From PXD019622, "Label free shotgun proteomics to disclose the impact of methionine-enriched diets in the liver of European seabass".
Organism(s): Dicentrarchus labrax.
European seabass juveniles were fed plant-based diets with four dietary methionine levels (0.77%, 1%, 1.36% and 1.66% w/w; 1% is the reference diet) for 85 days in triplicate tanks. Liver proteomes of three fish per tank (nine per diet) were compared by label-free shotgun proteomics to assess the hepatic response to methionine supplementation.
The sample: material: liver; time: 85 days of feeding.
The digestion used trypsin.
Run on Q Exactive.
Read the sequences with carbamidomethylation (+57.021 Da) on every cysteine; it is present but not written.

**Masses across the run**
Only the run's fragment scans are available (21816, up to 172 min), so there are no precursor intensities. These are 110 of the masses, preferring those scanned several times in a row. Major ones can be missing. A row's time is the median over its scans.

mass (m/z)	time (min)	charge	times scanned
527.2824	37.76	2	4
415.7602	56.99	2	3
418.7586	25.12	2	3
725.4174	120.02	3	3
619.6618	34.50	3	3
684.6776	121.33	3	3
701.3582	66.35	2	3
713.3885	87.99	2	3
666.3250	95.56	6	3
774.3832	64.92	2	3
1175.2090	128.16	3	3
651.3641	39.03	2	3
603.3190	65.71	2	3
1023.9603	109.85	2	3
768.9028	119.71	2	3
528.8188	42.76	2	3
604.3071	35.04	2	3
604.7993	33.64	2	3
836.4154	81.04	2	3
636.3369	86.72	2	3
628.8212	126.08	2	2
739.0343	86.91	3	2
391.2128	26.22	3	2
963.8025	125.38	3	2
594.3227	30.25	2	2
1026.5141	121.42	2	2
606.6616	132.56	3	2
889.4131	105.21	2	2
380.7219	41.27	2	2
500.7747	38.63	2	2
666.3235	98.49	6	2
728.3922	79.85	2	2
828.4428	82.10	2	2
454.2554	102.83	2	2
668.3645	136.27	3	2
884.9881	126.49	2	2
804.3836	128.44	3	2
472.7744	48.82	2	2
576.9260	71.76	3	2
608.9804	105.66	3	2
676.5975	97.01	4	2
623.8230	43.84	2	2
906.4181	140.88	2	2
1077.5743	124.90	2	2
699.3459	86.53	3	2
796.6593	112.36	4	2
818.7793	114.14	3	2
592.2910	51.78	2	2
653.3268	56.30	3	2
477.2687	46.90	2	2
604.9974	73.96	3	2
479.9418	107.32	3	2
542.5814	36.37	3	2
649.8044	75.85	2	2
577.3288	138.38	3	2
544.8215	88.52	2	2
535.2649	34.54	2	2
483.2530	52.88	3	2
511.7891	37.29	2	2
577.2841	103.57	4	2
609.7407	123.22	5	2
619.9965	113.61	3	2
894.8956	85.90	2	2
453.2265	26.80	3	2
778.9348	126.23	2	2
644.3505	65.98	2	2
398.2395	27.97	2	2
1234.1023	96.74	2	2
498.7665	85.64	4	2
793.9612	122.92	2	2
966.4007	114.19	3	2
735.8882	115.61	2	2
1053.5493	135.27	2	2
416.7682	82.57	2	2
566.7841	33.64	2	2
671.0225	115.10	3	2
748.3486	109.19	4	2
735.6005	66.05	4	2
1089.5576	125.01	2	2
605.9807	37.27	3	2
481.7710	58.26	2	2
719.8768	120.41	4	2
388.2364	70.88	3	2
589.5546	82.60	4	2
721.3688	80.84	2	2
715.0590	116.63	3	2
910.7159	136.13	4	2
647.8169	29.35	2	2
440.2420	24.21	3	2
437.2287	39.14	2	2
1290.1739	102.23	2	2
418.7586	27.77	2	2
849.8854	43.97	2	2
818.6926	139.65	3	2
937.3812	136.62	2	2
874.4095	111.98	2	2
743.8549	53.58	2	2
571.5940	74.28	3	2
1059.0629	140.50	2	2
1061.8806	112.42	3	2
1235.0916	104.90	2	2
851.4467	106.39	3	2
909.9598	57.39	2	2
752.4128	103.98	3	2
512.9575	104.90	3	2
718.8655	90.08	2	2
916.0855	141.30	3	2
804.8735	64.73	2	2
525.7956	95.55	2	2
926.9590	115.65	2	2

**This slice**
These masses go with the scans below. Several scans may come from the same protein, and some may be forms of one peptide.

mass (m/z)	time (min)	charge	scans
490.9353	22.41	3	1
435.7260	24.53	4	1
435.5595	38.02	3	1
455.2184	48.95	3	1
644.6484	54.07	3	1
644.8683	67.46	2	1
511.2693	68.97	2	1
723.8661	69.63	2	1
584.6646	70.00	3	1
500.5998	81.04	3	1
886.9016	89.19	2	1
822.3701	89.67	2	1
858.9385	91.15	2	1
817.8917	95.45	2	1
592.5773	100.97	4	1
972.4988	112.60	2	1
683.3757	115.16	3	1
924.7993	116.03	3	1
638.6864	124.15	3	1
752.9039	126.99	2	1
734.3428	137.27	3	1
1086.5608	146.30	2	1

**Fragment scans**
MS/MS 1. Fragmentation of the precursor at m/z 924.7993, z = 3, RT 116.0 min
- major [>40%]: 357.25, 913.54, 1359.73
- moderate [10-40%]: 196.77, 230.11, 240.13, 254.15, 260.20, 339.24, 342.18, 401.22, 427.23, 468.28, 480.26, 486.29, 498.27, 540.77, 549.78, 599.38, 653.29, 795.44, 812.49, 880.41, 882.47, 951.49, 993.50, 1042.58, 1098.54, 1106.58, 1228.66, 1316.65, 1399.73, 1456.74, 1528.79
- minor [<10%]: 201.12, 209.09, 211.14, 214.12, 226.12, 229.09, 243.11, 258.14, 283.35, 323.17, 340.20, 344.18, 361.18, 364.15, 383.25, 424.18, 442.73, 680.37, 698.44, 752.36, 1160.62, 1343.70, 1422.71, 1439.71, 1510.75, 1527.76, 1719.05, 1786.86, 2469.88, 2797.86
Interpretation: SPNKAPSLSSEFAGGNWETNVLEPLK
Probability: 99%
Annotated peaks: 201.12 internal SL; 211.14 internal PL; 214.12 b_4^2+; 229.09 internal GGN; 260.20 y_2; 339.24 y_3-H2O; 340.20 internal PNK; 357.25 y_3; 364.15 internal SEF; 427.23 b_4; 468.28 y_4-H2O; 480.26 b_5-H2O; 486.29 y_4; 498.27 b_5; 540.77 b_11-H2O^2+; 549.78 b_11^2+; 599.38 y_5; 698.44 y_6; 795.44 b_8; 812.49 y_7; 882.47 b_9; 913.54 y_8; 951.49 b_10-H2O; 1042.58 y_9; 1098.54 b_11; 1228.66 y_10; 1316.65 b_13; 1399.73 y_12; 1439.71 y_13-NH3; 1456.74 y_13; 1510.75 y_14-NH3; 1786.86 y_16-NH3

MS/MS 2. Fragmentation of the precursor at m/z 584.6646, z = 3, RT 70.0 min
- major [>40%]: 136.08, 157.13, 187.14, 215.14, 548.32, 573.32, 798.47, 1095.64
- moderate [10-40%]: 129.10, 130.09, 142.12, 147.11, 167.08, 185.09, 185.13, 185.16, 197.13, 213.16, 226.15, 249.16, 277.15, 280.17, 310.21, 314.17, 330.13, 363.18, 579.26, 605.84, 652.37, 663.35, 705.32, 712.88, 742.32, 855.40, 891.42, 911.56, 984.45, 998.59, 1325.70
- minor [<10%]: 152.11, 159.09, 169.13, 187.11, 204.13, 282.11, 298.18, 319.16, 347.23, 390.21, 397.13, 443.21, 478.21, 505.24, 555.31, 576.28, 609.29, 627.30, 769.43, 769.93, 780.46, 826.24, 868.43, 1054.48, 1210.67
Interpretation: ITIVDDPSLPKPETVK
Probability: 99%
Annotated peaks: 129.10 y_1-H2O; 130.09 y_1-NH3; 147.11 y_1; 167.08 internal PS-H2O; 185.09 internal PS; 185.16 internal IV-CO; 187.14 a_2; 197.13 b_2-H2O; 213.16 internal IV; 215.14 b_2; 226.15 internal PK; 280.17 internal PSL-H2O; 298.18 internal PSL; 310.21 b_3-H2O; 330.13 internal VDD; 347.23 y_3; 443.21 internal IVDD; 548.32 y_10^2+; 555.31 y_5-H2O; 573.32 y_5; 605.84 y_11^2+; 652.37 internal PKPETV; 663.35 y_12^2+; 712.88 y_13^2+; 769.43 y_14^2+; 769.93 y_14^2+ isotope; 780.46 y_7-H2O; 798.47 y_7; 911.56 y_8; 998.59 y_9; 1095.64 y_10; 1210.67 y_11; 1325.70 y_12
Likely co-fragmented peptide: IYSVEAWDGK (2+, m/z 584.29): 204.13 y_2; 277.15 b_2; 319.16 y_3; 505.24 y_4; 576.28 y_5; 705.32 y_6; 891.42 y_8; 1054.48 y_9

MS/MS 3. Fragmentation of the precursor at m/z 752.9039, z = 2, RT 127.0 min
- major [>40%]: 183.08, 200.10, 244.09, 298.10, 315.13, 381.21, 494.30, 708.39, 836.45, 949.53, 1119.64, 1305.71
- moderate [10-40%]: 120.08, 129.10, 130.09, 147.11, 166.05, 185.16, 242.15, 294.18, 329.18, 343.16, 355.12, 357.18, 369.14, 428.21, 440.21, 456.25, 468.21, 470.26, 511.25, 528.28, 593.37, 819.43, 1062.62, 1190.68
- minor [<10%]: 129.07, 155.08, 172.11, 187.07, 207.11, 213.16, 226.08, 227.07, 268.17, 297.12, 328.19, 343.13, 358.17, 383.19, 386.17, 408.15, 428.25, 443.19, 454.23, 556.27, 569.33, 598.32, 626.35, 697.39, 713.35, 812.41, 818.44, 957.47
Interpretation: AQDAGLLQDVISFK
Probability: 99%
Annotated peaks: 120.08 F immonium; 129.07 internal AG; 129.10 y_1-H2O; 130.09 y_1-NH3; 147.11 y_1; 172.11 a_2; 183.08 b_2-NH3; 185.16 internal VI-CO; 187.07 internal DA; 200.10 b_2; 213.16 internal VI; 242.15 internal LQ; 244.09 internal QD; 294.18 y_2; 297.12 b_3-H2O; 298.10 b_3-NH3; 315.13 b_3; 328.19 internal DVI; 343.16 internal QDV; 357.18 internal LQD; 358.17 a_4; 369.14 b_4-NH3; 381.21 y_3; 386.17 b_4; 443.19 b_5; 456.25 internal LQDV; 470.26 internal LLQD; 494.30 y_4; 528.28 a_6; 556.27 b_6; 593.37 y_5; 708.39 y_6; 818.44 y_7-H2O; 819.43 y_7-NH3; 836.45 y_7; 949.53 y_8; 1062.62 y_9; 1119.64 y_10; 1190.68 y_11; 1305.71 y_12

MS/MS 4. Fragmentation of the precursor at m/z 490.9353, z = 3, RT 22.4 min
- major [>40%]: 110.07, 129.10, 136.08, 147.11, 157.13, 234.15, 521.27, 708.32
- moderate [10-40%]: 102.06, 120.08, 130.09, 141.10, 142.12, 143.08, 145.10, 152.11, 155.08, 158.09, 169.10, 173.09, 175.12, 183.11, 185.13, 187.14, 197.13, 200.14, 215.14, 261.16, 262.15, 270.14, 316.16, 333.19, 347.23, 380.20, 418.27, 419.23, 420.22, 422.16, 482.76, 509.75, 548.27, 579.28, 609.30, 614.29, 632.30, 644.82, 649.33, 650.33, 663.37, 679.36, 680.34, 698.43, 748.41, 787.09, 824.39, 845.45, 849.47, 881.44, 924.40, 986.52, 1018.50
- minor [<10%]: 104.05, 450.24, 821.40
Interpretation: ITAAQHSVTGSAISK
Probability: 99%
Annotated peaks: 110.07 H immonium; 129.10 y_1-H2O; 130.09 y_1-NH3; 147.11 y_1; 187.14 a_2; 197.13 b_2-H2O; 215.14 b_2; 234.15 y_2; 347.23 y_3; 418.27 y_4; 663.37 y_7; 679.36 y_14^2+; 849.47 y_9; 986.52 y_10

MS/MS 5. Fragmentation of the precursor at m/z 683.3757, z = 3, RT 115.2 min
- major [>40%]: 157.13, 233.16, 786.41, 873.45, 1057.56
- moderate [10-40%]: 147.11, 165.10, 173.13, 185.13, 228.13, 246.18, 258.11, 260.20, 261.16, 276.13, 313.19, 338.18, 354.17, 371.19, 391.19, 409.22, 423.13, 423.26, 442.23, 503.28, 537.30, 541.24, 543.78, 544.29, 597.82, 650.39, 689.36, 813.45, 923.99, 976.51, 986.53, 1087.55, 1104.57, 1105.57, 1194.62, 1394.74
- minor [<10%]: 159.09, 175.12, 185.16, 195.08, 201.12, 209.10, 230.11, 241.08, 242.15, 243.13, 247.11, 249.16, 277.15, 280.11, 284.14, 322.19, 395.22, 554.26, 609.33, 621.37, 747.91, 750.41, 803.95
Interpretation: ALQELVSLHAISPWGAEVK
Probability: 99%
Annotated peaks: 147.11 y_1; 157.13 a_2; 159.09 W immonium; 173.13 internal SL-CO; 185.13 b_2; 201.12 internal SL; 209.10 internal HA; 230.11 internal QE-CO; 242.15 internal LQ; 243.13 internal EL; 246.18 y_2; 258.11 internal QE; 284.14 internal PW; 313.19 b_3; 322.19 internal LHA; 338.18 internal SLH; 371.19 internal LQE; 409.22 internal SLHA; 442.23 b_4; 503.28 y_5; 537.30 b_5-H2O; 541.24 internal PWGAE; 597.82 y_11^2+; 689.36 y_6; 786.41 y_7; 803.95 y_15^2+; 873.45 y_8; 923.99 y_17-NH3^2+; 986.53 y_9; 1057.56 y_10; 1194.62 y_11; 1394.74 y_13

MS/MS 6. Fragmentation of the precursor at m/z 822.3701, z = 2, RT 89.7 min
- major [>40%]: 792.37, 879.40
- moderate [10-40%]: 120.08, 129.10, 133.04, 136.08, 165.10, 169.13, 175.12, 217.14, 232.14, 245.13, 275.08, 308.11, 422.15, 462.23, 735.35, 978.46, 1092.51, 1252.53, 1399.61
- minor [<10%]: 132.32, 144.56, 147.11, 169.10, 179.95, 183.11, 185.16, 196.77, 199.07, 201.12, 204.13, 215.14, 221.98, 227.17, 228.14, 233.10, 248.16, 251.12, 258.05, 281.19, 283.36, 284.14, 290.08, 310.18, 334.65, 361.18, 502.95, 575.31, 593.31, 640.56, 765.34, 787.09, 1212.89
Interpretation: LMFCNVSGCLTEGR
Probability: 99%
Annotated peaks: 120.08 F immonium; 133.04 C(cam) immonium; 175.12 y_1; 215.14 internal LT; 217.14 a_2; 232.14 y_2; 245.13 b_2; 275.08 internal CN; 308.11 internal FC; 361.18 y_3; 422.15 internal FCN; 462.23 y_4; 575.31 y_5; 735.35 y_6; 765.34 b_6; 792.37 y_7; 879.40 y_8; 978.46 y_9; 1092.51 y_10; 1252.53 y_11; 1399.61 y_12

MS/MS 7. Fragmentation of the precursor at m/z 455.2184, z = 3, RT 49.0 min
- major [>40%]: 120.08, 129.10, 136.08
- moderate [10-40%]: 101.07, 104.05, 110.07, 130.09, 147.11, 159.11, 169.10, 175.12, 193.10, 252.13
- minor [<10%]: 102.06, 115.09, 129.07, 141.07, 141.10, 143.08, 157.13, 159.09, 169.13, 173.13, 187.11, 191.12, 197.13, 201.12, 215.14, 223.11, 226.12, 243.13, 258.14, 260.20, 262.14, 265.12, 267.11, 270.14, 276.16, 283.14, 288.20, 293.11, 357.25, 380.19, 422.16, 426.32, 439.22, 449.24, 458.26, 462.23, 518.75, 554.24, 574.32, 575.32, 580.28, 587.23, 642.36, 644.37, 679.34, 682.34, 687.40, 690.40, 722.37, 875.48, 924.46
Interpretation: FYEEIKDYEK
Probability: 99%
Annotated peaks: 102.06 E immonium; 120.08 F immonium; 129.10 y_1-H2O; 130.09 y_1-NH3; 136.08 Y immonium; 147.11 y_1; 215.14 internal EI-CO; 243.13 internal EI; 258.14 y_2-H2O; 265.12 internal YE-CO; 276.16 y_2; 283.14 a_2; 293.11 internal YE; 422.16 internal YEE; 439.22 y_3; 554.24 y_4; 682.34 y_5; 924.46 y_7

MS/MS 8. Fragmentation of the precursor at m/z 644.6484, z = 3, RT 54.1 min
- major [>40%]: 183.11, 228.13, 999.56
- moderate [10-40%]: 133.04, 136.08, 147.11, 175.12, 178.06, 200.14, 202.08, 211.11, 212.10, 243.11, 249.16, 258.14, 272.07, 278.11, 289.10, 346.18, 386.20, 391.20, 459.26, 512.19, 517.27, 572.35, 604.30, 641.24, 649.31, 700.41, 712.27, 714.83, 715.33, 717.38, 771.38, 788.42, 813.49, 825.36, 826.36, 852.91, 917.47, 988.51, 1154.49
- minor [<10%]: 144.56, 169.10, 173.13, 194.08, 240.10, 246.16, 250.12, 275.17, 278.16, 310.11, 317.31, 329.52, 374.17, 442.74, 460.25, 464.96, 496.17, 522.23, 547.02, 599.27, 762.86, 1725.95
Interpretation: LNYIMGDHAEALSNQQK
Probability: 99%
Annotated peaks: 136.08 Y immonium; 147.11 y_1; 200.14 a_2; 202.08 internal SN; 211.11 b_2-NH3; 228.13 b_2; 243.11 internal NQ; 250.12 internal NY-CO; 258.14 y_2-NH3; 275.17 y_2; 278.11 internal NY; 310.11 internal GDH; 374.17 b_3-NH3; 386.20 y_3-NH3; 391.20 b_3; 517.27 y_4; 522.23 internal NYIM; 599.27 b_11-H2O^2+; 604.30 y_5; 649.31 y_12^2+; 714.83 y_13^2+; 715.33 y_13^2+ isotope; 717.38 y_6; 762.86 y_14-NH3^2+; 771.38 y_14^2+; 788.42 y_7; 852.91 y_15^2+; 917.47 y_8; 988.51 y_9

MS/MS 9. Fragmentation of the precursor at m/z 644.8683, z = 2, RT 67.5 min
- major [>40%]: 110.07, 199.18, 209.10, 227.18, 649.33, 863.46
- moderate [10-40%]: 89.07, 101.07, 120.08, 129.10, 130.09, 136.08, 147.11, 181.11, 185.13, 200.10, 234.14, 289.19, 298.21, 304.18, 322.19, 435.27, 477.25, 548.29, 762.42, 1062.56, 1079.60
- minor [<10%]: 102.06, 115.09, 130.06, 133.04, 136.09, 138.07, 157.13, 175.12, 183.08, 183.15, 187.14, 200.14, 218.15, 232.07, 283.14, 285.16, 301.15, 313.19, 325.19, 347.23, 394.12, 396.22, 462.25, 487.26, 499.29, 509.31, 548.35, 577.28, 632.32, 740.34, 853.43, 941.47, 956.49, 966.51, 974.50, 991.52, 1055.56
Interpretation: ILAQTITAGMAAK
Probability: 99%
Annotated peaks: 101.07 Q immonium; 129.10 y_1-H2O; 130.09 y_1-NH3; 147.11 y_1; 157.13 internal LA-CO; 185.13 internal LA; 199.18 a_2; 200.10 internal AQ; 200.14 y_2-H2O; 218.15 y_2; 227.18 b_2; 283.14 internal AQT-H2O; 289.19 y_3; 298.21 b_3; 301.15 internal AQT; 313.19 internal LAQ; 477.25 y_5; 487.26 y_10-H2O^2+; 509.31 b_5-H2O; 548.29 y_6; 649.33 y_7; 762.42 y_8; 863.46 y_9; 974.50 y_10-NH3; 991.52 y_10; 1062.56 y_11
Likely co-fragmented peptide: HALIIYDDLSK (2+, m/z 644.35): 209.10 b_2; 234.14 y_2; 322.19 b_3; 347.23 y_3; 435.27 b_4; 462.25 y_4; 548.35 b_5; 577.28 y_5; 740.34 y_6; 853.43 y_7; 941.47 b_8; 966.51 y_8; 1079.60 y_9

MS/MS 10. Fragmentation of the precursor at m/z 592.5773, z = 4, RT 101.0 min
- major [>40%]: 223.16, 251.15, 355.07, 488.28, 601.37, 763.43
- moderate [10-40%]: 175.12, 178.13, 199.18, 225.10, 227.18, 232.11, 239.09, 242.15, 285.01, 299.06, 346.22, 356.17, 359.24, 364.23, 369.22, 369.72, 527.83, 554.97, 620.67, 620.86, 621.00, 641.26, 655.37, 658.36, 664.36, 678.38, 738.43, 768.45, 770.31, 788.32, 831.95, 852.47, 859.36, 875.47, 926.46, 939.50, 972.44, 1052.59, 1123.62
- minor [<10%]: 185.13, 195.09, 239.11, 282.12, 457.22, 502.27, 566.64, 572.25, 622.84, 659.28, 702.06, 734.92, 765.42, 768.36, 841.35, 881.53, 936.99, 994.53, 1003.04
Interpretation: HILLGSGSHTLQALSNHLEALR
Probability: 99%
Annotated peaks: 175.12 y_1; 223.16 a_2; 251.15 b_2; 282.12 internal GSH; 346.22 b_3-H2O; 359.24 y_3; 364.23 b_3; 369.72 y_6^2+; 488.28 y_4; 502.27 b_10^2+; 601.37 y_5; 622.84 b_12^2+; 658.36 b_13^2+; 738.43 y_6; 765.42 b_8; 852.47 y_7; 936.99 y_18-H2O^2+; 939.50 y_8; 1052.59 y_9; 1123.62 y_10

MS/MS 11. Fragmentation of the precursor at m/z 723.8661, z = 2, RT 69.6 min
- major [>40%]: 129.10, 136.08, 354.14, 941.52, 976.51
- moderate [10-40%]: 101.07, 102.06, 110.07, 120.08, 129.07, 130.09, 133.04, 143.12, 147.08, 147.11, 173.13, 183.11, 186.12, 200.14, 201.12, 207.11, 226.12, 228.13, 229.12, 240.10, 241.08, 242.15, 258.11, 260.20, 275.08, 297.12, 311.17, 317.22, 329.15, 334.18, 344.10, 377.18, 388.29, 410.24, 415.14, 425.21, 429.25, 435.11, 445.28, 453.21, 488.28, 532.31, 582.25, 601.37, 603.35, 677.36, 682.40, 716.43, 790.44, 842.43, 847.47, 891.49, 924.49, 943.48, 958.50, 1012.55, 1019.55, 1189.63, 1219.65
Interpretation: EQGGVEMLASQGIK
Probability: 99%
Annotated peaks: 101.07 Q immonium; 102.06 a_1; 129.10 y_1-H2O; 130.09 y_1-NH3; 147.11 y_1; 240.10 b_2-H2O; 241.08 b_2-NH3; 258.11 b_2; 260.20 y_2; 297.12 b_3-H2O; 317.22 y_3; 354.14 b_4-H2O; 445.28 y_4; 453.21 b_5-H2O; 532.31 y_5; 582.25 b_6-H2O; 603.35 y_6; 716.43 y_7; 847.47 y_8; 958.50 y_9-H2O; 976.51 y_9; 1189.63 y_12

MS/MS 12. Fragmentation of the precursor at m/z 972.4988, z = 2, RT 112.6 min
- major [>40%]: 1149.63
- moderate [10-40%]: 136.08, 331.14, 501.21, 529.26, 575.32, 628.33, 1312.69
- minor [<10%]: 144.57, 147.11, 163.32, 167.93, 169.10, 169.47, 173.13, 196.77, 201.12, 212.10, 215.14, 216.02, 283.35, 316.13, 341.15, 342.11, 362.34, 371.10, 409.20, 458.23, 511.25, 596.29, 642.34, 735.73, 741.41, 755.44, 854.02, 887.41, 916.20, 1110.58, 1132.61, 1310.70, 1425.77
Interpretation: STCGLLYPPEAPELQIR
Probability: 90%
Annotated peaks: 136.08 Y immonium; 169.10 internal AP; 331.14 internal CGL; 501.21 b_5-H2O; 575.32 y_10^2+; 755.44 y_6; 1132.61 y_10-NH3; 1149.63 y_10; 1312.69 y_11; 1425.77 y_12

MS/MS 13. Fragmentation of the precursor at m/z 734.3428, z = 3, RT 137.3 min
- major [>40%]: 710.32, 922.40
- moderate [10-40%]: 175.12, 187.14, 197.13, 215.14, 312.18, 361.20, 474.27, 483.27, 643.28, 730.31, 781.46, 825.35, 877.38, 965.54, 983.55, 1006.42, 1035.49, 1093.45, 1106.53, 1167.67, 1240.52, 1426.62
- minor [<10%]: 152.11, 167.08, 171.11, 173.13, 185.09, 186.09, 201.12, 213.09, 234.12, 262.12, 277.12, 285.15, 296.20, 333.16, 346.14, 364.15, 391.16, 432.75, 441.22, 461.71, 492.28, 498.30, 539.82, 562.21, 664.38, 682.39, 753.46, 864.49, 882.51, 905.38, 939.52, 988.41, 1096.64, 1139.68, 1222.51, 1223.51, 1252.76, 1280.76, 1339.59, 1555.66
Interpretation: LTVANFESVFSEFSSDEHR
Probability: 99%
Annotated peaks: 175.12 y_1; 187.14 a_2; 197.13 b_2-H2O; 215.14 b_2; 285.15 internal VAN; 296.20 b_3-H2O; 312.18 y_2; 333.16 internal ANF; 346.14 internal FES-H2O; 364.15 internal FES; 391.16 internal NFE; 441.22 y_3; 643.28 y_5; 730.31 y_6; 877.38 y_7; 988.41 y_8-H2O; 1006.42 y_8; 1093.45 y_9; 1222.51 y_10-H2O; 1223.51 y_10-H2O isotope; 1240.52 y_10; 1339.59 y_11; 1426.62 y_12; 1555.66 y_13

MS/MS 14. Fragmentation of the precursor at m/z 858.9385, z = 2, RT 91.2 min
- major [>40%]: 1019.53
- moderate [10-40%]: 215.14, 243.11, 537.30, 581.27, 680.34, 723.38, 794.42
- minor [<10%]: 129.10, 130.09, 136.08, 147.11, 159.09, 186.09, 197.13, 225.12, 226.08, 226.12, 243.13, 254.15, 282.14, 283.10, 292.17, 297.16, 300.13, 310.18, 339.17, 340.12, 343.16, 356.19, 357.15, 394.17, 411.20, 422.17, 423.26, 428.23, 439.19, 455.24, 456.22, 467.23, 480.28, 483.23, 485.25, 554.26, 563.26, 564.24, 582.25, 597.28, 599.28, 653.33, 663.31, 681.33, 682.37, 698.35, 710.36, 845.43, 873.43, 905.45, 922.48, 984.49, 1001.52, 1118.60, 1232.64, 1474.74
Interpretation: ELGGQNVPQAWGGIYK
Probability: 99%
Annotated peaks: 129.10 y_1-H2O; 130.09 y_1-NH3; 136.08 Y immonium; 147.11 y_1; 159.09 W immonium; 186.09 internal GQ; 197.13 internal VP; 215.14 a_2; 225.12 b_2-H2O; 226.12 internal PQ; 243.11 internal QN; 243.13 b_2; 282.14 b_3-H2O; 292.17 y_2-H2O; 297.16 internal PQA; 300.13 internal GQN; 310.18 y_2; 339.17 b_4-H2O; 356.19 internal LGGQ; 357.15 internal GGQN; 423.26 y_3; 467.23 b_5-H2O; 480.28 y_4; 483.23 internal PQAW; 537.30 y_5; 581.27 b_6-H2O; 582.25 b_6-NH3; 597.28 internal PQAWGG; 599.28 b_6; 680.34 b_7-H2O; 698.35 b_7; 723.38 y_6; 794.42 y_7; 905.45 b_9-H2O; 922.48 y_8; 1019.53 y_9; 1118.60 y_10; 1232.64 y_11; 1474.74 y_14

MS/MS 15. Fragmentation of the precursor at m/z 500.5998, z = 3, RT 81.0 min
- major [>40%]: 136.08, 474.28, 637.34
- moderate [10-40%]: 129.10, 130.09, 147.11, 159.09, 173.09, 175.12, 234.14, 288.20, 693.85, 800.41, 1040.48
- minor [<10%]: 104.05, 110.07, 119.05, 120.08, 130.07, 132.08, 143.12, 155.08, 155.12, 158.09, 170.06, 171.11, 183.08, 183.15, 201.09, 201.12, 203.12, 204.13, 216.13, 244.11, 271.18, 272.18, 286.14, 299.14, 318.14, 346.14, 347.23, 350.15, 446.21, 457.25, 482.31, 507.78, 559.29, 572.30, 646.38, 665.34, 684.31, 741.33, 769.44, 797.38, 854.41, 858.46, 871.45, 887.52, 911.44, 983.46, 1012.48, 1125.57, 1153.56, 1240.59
Interpretation: LGWERPDLGELSK
Probability: 99%
Annotated peaks: 129.10 y_1-H2O; 130.09 y_1-NH3; 143.12 a_2; 147.11 y_1; 159.09 W immonium; 171.11 b_2; 216.13 y_2-H2O; 234.14 y_2; 286.14 internal DLG; 347.23 y_3; 507.78 y_9^2+; 572.30 y_10^2+; 646.38 y_6; 665.34 y_11^2+; 693.85 y_12^2+; 854.41 b_7; 858.46 y_8; 1125.57 a_10; 1153.56 b_10
Likely co-fragmented peptide: EAYYWLR (2+, m/z 500.75): 175.12 y_1; 201.09 b_2; 288.20 y_2; 474.28 y_3; 637.34 y_4; 800.41 y_5; 871.45 y_6

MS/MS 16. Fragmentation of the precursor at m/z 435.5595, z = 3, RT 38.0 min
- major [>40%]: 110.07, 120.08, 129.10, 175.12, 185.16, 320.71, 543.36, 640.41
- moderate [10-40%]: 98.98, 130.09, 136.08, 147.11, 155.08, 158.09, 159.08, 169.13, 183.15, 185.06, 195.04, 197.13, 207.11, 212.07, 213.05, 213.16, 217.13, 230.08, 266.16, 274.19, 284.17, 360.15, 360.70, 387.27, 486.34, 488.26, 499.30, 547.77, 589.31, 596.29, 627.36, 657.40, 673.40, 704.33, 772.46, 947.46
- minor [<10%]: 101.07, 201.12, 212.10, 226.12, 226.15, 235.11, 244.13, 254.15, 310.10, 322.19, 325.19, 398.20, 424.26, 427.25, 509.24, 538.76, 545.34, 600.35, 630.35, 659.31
Interpretation: LPFDKDTGFHK
Probability: 99%
Annotated peaks: 110.07 H immonium; 120.08 F immonium; 129.10 y_1-H2O; 130.09 y_1-NH3; 147.11 y_1; 183.15 a_2; 266.16 y_2-H2O; 284.17 y_2; 488.26 y_4; 538.76 y_9-H2O^2+; 547.77 y_9^2+; 589.31 y_5; 596.29 y_10^2+; 704.33 y_6; 947.46 y_8
Likely co-fragmented peptide: DNPGVLVR (2+, m/z 435.25): 175.12 y_1; 230.08 b_2; 274.19 y_2; 387.27 y_3; 486.34 y_4; 543.36 y_5; 640.41 y_6

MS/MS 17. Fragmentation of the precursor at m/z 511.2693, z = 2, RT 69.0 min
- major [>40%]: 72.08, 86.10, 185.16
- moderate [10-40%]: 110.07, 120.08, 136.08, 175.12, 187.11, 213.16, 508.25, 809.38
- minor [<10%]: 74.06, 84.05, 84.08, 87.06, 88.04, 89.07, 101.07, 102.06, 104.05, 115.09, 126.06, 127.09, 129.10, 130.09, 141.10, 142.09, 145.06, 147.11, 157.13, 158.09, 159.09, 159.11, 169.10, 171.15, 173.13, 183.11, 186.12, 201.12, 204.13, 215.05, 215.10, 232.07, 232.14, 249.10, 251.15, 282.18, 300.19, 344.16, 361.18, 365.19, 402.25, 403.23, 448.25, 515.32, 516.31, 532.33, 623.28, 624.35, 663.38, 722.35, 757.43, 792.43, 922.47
Interpretation: VLSVDFGER
Probability: 99%
Annotated peaks: 72.08 V immonium; 84.05 E-H2O immonium; 86.10 L/I immonium; 88.04 D immonium; 102.06 E immonium; 120.08 F immonium; 158.09 y_1-NH3; 159.11 internal SV-CO; 169.10 internal SV-H2O; 173.13 internal LS-CO; 175.12 y_1; 183.11 internal LS-H2O; 185.16 a_2; 187.11 internal SV; 201.12 internal LS; 213.16 b_2; 215.10 internal VD; 282.18 b_3-H2O; 300.19 b_3; 344.16 y_3-NH3; 361.18 y_3; 508.25 y_4; 623.28 y_5; 722.35 y_6; 809.38 y_7; 922.47 y_8
Likely co-fragmented peptide: ACEFLLDR (2+, m/z 512.25): 232.07 b_2; 403.23 y_3; 516.31 y_4; 663.38 y_5; 792.43 y_6

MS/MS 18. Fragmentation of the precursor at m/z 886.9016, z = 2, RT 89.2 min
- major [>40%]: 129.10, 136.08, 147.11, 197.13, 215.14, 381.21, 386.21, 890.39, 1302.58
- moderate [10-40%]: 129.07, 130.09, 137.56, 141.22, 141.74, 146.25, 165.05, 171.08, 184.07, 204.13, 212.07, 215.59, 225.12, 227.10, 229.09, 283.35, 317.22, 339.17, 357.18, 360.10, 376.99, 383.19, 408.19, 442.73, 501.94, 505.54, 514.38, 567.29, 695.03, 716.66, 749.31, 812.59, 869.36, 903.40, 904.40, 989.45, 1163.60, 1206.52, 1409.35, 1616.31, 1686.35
Interpretation: EINNPESVCYWAYK
Probability: 99%
Annotated peaks: 129.10 y_1-H2O; 130.09 y_1-NH3; 136.08 Y immonium; 147.11 y_1; 215.14 a_2; 225.12 b_2-H2O; 339.17 b_3-H2O; 357.18 b_3; 381.21 y_3; 567.29 y_4; 890.39 y_6; 989.45 y_7; 1302.58 y_10

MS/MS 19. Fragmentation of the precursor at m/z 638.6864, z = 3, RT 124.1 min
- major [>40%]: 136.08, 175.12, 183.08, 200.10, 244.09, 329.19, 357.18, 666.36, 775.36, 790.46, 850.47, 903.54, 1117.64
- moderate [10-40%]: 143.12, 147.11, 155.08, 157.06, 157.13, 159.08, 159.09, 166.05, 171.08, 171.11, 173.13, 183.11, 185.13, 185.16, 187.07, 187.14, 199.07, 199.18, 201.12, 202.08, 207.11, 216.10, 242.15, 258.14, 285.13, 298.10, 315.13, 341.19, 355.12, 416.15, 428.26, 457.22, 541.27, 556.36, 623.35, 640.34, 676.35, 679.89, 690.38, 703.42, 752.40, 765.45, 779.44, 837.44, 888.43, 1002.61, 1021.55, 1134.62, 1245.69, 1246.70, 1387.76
Compared with scan 3, this peptide measures about 409.24 Da heavier. The peaks in common include scan 3's b_2 and b_3. Moved by the same mass: that scan's y_1 to 556.36 (y_5 here), y_2 to 703.42 (y_6 here), y_3 to 790.46 (y_7 here), y_4 to 903.54 (y_8 here), y_5 to 1002.61 (y_9 here).
Interpretation: AQDAGLLQDVISFKVPGR
Probability: 99%
Annotated peaks: 175.12 y_1; 183.08 b_2-NH3; 200.10 b_2; 242.15 internal AGL; 244.09 internal DAG; 298.10 b_3-NH3; 315.13 b_3; 329.19 y_3; 357.18 internal LQD; 428.26 y_4; 556.36 y_5; 623.35 y_11^2+; 679.89 y_12^2+; 703.42 y_6; 790.46 y_7; 903.54 y_8; 1002.61 y_9; 1117.64 y_10; 1245.69 y_11; 1246.70 y_11 isotope
Likely co-fragmented peptide: HFATFGNLSTSAAILGNPLVAEHGK (4+, m/z 638.84): 147.11 y_1; 285.13 b_2; 341.19 y_3; 457.22 b_4; 541.27 y_5; 640.34 y_6; 775.36 b_7; 850.47 y_8; 888.43 b_8; 1134.62 y_11

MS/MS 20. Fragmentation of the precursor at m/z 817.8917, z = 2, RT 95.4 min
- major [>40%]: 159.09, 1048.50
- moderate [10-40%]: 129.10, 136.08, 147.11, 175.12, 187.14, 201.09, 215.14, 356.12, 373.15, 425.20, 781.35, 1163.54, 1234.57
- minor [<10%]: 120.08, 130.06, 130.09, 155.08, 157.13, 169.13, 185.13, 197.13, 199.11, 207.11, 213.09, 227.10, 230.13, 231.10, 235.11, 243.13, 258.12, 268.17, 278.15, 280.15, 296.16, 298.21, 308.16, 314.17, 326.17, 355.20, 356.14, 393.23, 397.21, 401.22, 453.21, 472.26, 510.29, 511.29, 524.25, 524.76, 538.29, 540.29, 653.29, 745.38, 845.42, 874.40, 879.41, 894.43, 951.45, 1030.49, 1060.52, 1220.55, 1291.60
Interpretation: TLWADPGIQEAYDR
Probability: 99%
Annotated peaks: 136.08 Y immonium; 155.08 internal PG; 159.09 W immonium; 175.12 y_1; 187.14 a_2; 197.13 b_2-H2O; 201.09 internal EA; 207.11 internal AY-CO; 213.09 internal DP; 215.14 b_2; 230.13 internal WA-CO; 235.11 internal AY; 258.12 internal WA; 268.17 internal PGI; 373.15 internal WAD; 401.22 b_3; 453.21 y_3; 472.26 b_4; 524.25 y_4; 524.76 y_9^2+; 653.29 y_5; 781.35 y_6; 894.43 y_7; 951.45 y_8; 1030.49 y_9-H2O; 1048.50 y_9; 1163.54 y_10; 1234.57 y_11

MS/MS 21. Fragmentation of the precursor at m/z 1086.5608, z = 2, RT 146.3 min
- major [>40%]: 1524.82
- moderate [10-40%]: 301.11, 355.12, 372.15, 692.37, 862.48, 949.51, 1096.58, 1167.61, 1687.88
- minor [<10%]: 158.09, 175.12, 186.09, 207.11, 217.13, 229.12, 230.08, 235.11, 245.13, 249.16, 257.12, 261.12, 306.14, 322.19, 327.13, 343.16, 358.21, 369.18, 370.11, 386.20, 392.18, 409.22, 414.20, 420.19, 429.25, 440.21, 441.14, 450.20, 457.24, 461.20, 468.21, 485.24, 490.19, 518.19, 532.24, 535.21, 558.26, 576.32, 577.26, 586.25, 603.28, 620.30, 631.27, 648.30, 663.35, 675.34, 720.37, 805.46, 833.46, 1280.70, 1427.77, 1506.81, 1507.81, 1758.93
Interpretation: LDNAAYPFLAFSGIPSVSFR
Probability: 99%
Annotated peaks: 158.09 y_1-NH3; 175.12 y_1; 186.09 internal NA; 207.11 internal AY-CO; 217.13 internal PF-CO; 229.12 b_2; 230.08 internal DN; 235.11 internal AY; 245.13 internal PF; 257.12 internal NAA; 261.12 internal YP; 301.11 internal DNA; 306.14 internal AAY; 322.19 y_2; 343.16 b_3; 358.21 internal PFL; 372.15 internal DNAA; 386.20 a_4; 409.22 y_3; 414.20 b_4; 420.19 internal NAAY; 429.25 internal PFLA; 457.24 a_5; 468.21 b_5-NH3; 485.24 b_5; 576.32 internal PFLAF; 620.30 a_6; 631.27 b_6-NH3; 648.30 b_6; 663.35 internal PFLAFS; 675.34 y_6-NH3; 692.37 y_6; 805.46 y_7; 862.48 y_8; 949.51 y_9; 1096.58 y_10; 1167.61 y_11; 1280.70 y_12; 1427.77 y_13; 1506.81 y_14-H2O; 1507.81 y_14-NH3; 1524.82 y_14; 1687.88 y_15; 1758.93 y_16

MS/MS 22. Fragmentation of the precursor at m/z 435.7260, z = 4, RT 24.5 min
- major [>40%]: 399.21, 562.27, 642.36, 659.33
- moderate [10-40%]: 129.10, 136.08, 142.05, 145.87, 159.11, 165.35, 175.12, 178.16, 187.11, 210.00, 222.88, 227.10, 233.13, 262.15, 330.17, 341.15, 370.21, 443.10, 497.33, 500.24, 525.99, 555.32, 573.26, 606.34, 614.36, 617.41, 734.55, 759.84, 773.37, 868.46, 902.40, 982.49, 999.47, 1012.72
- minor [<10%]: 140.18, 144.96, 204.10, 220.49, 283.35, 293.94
Interpretation: VSTSRPLPENPYHSR
Probability: 99%
Annotated peaks: 136.08 Y immonium; 159.11 a_2; 175.12 y_1; 187.11 b_2; 227.10 internal PE; 262.15 y_2; 330.17 y_5^2+; 341.15 internal PEN; 399.21 y_3; 500.24 y_8^2+; 562.27 y_4; 659.33 y_5; 773.37 y_6; 902.40 y_7; 999.47 y_8

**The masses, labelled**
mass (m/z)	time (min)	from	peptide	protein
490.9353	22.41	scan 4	ITAAQHSVTGSAISK	picalma
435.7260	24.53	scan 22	VSTSRPLPENPYHSR	ndufa8
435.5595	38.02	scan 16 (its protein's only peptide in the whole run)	LPFDKDTGFHK	slirp (rests on one peptide)
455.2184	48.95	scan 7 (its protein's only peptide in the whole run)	FYEEIKDYEK	G protein-coupled receptor kinase (A0A8P4KCT5) (rests on one peptide)
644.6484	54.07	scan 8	LNYIMGDHAEALSNQQK	cluha
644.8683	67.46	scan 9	ILAQTITAGMAAK	Transferrin receptor protein 1 (A0A8C4GG21)
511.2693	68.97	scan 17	VLSVDFGER	edc4
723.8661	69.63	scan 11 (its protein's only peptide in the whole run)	EQGGVEMLASQGIK	umps (rests on one peptide)
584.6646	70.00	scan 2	ITIVDDPSLPKPETVK	nars1
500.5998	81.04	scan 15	LGWERPDLGELSK	ndufa8
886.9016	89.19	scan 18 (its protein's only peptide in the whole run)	EINNPESVCYWAYK	deoxyhypusine synthase (A0A8C4IX53) (rests on one peptide)
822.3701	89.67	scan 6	LMFCNVSGCLTEGR	N-acylneuraminate cytidylyltransferase (A0A8C4HC24)
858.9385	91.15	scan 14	ELGGQNVPQAWGGIYK	Transferrin receptor protein 1 (A0A8C4GG21)
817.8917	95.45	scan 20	TLWADPGIQEAYDR	Guanine nucleotide-binding protein subunit alpha (A0A8P4GNY2)
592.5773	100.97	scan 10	HILLGSGSHTLQALSNHLEALR	Transferrin receptor protein 1 (A0A8C4GG21)
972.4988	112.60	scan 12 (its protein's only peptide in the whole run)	STCGLLYPPEAPELQIR	trappc8 (rests on one peptide)
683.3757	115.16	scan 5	ALQELVSLHAISPWGAEVK	Poly [ADP-ribose] polymerase (A0A8C4HHY2)
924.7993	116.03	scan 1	SPNKAPSLSSEFAGGNWETNVLEPLK	Transferrin receptor protein 1 (A0A8C4GG21)
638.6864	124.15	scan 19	AQDAGLLQDVISFKVPGR	hadhb
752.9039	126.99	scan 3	AQDAGLLQDVISFK	hadhb
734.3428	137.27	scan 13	LTVANFESVFSEFSSDEHR	Transferrin receptor protein 1 (A0A8C4GG21)
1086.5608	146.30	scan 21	LDNAAYPFLAFSGIPSVSFR	Transferrin receptor protein 1 (A0A8C4GG21)

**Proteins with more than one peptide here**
- Scans 1, 9, 10, 13, 14 and 21: 6 peptides of Transferrin receptor protein 1 (A0A8C4GG21). These scans cover residues 142-160, 333-345, 349-364, 512-557 and 709-730 of its 770 residues.
- Scans 3 and 19: 2 peptides of Trifunctional enzyme subunit beta, mitochondrial (hadhb, A0A8C4DLP6). These scans cover residues 258-275 of its 477 residues.
- Scans 15 and 22: 2 peptides of NADH dehydrogenase [ubiquinone] 1 alpha subcomplex subunit 8 (ndufa8, A0A8P4KGE9). These scans cover residues 114-126 and 130-144 of its 171 residues.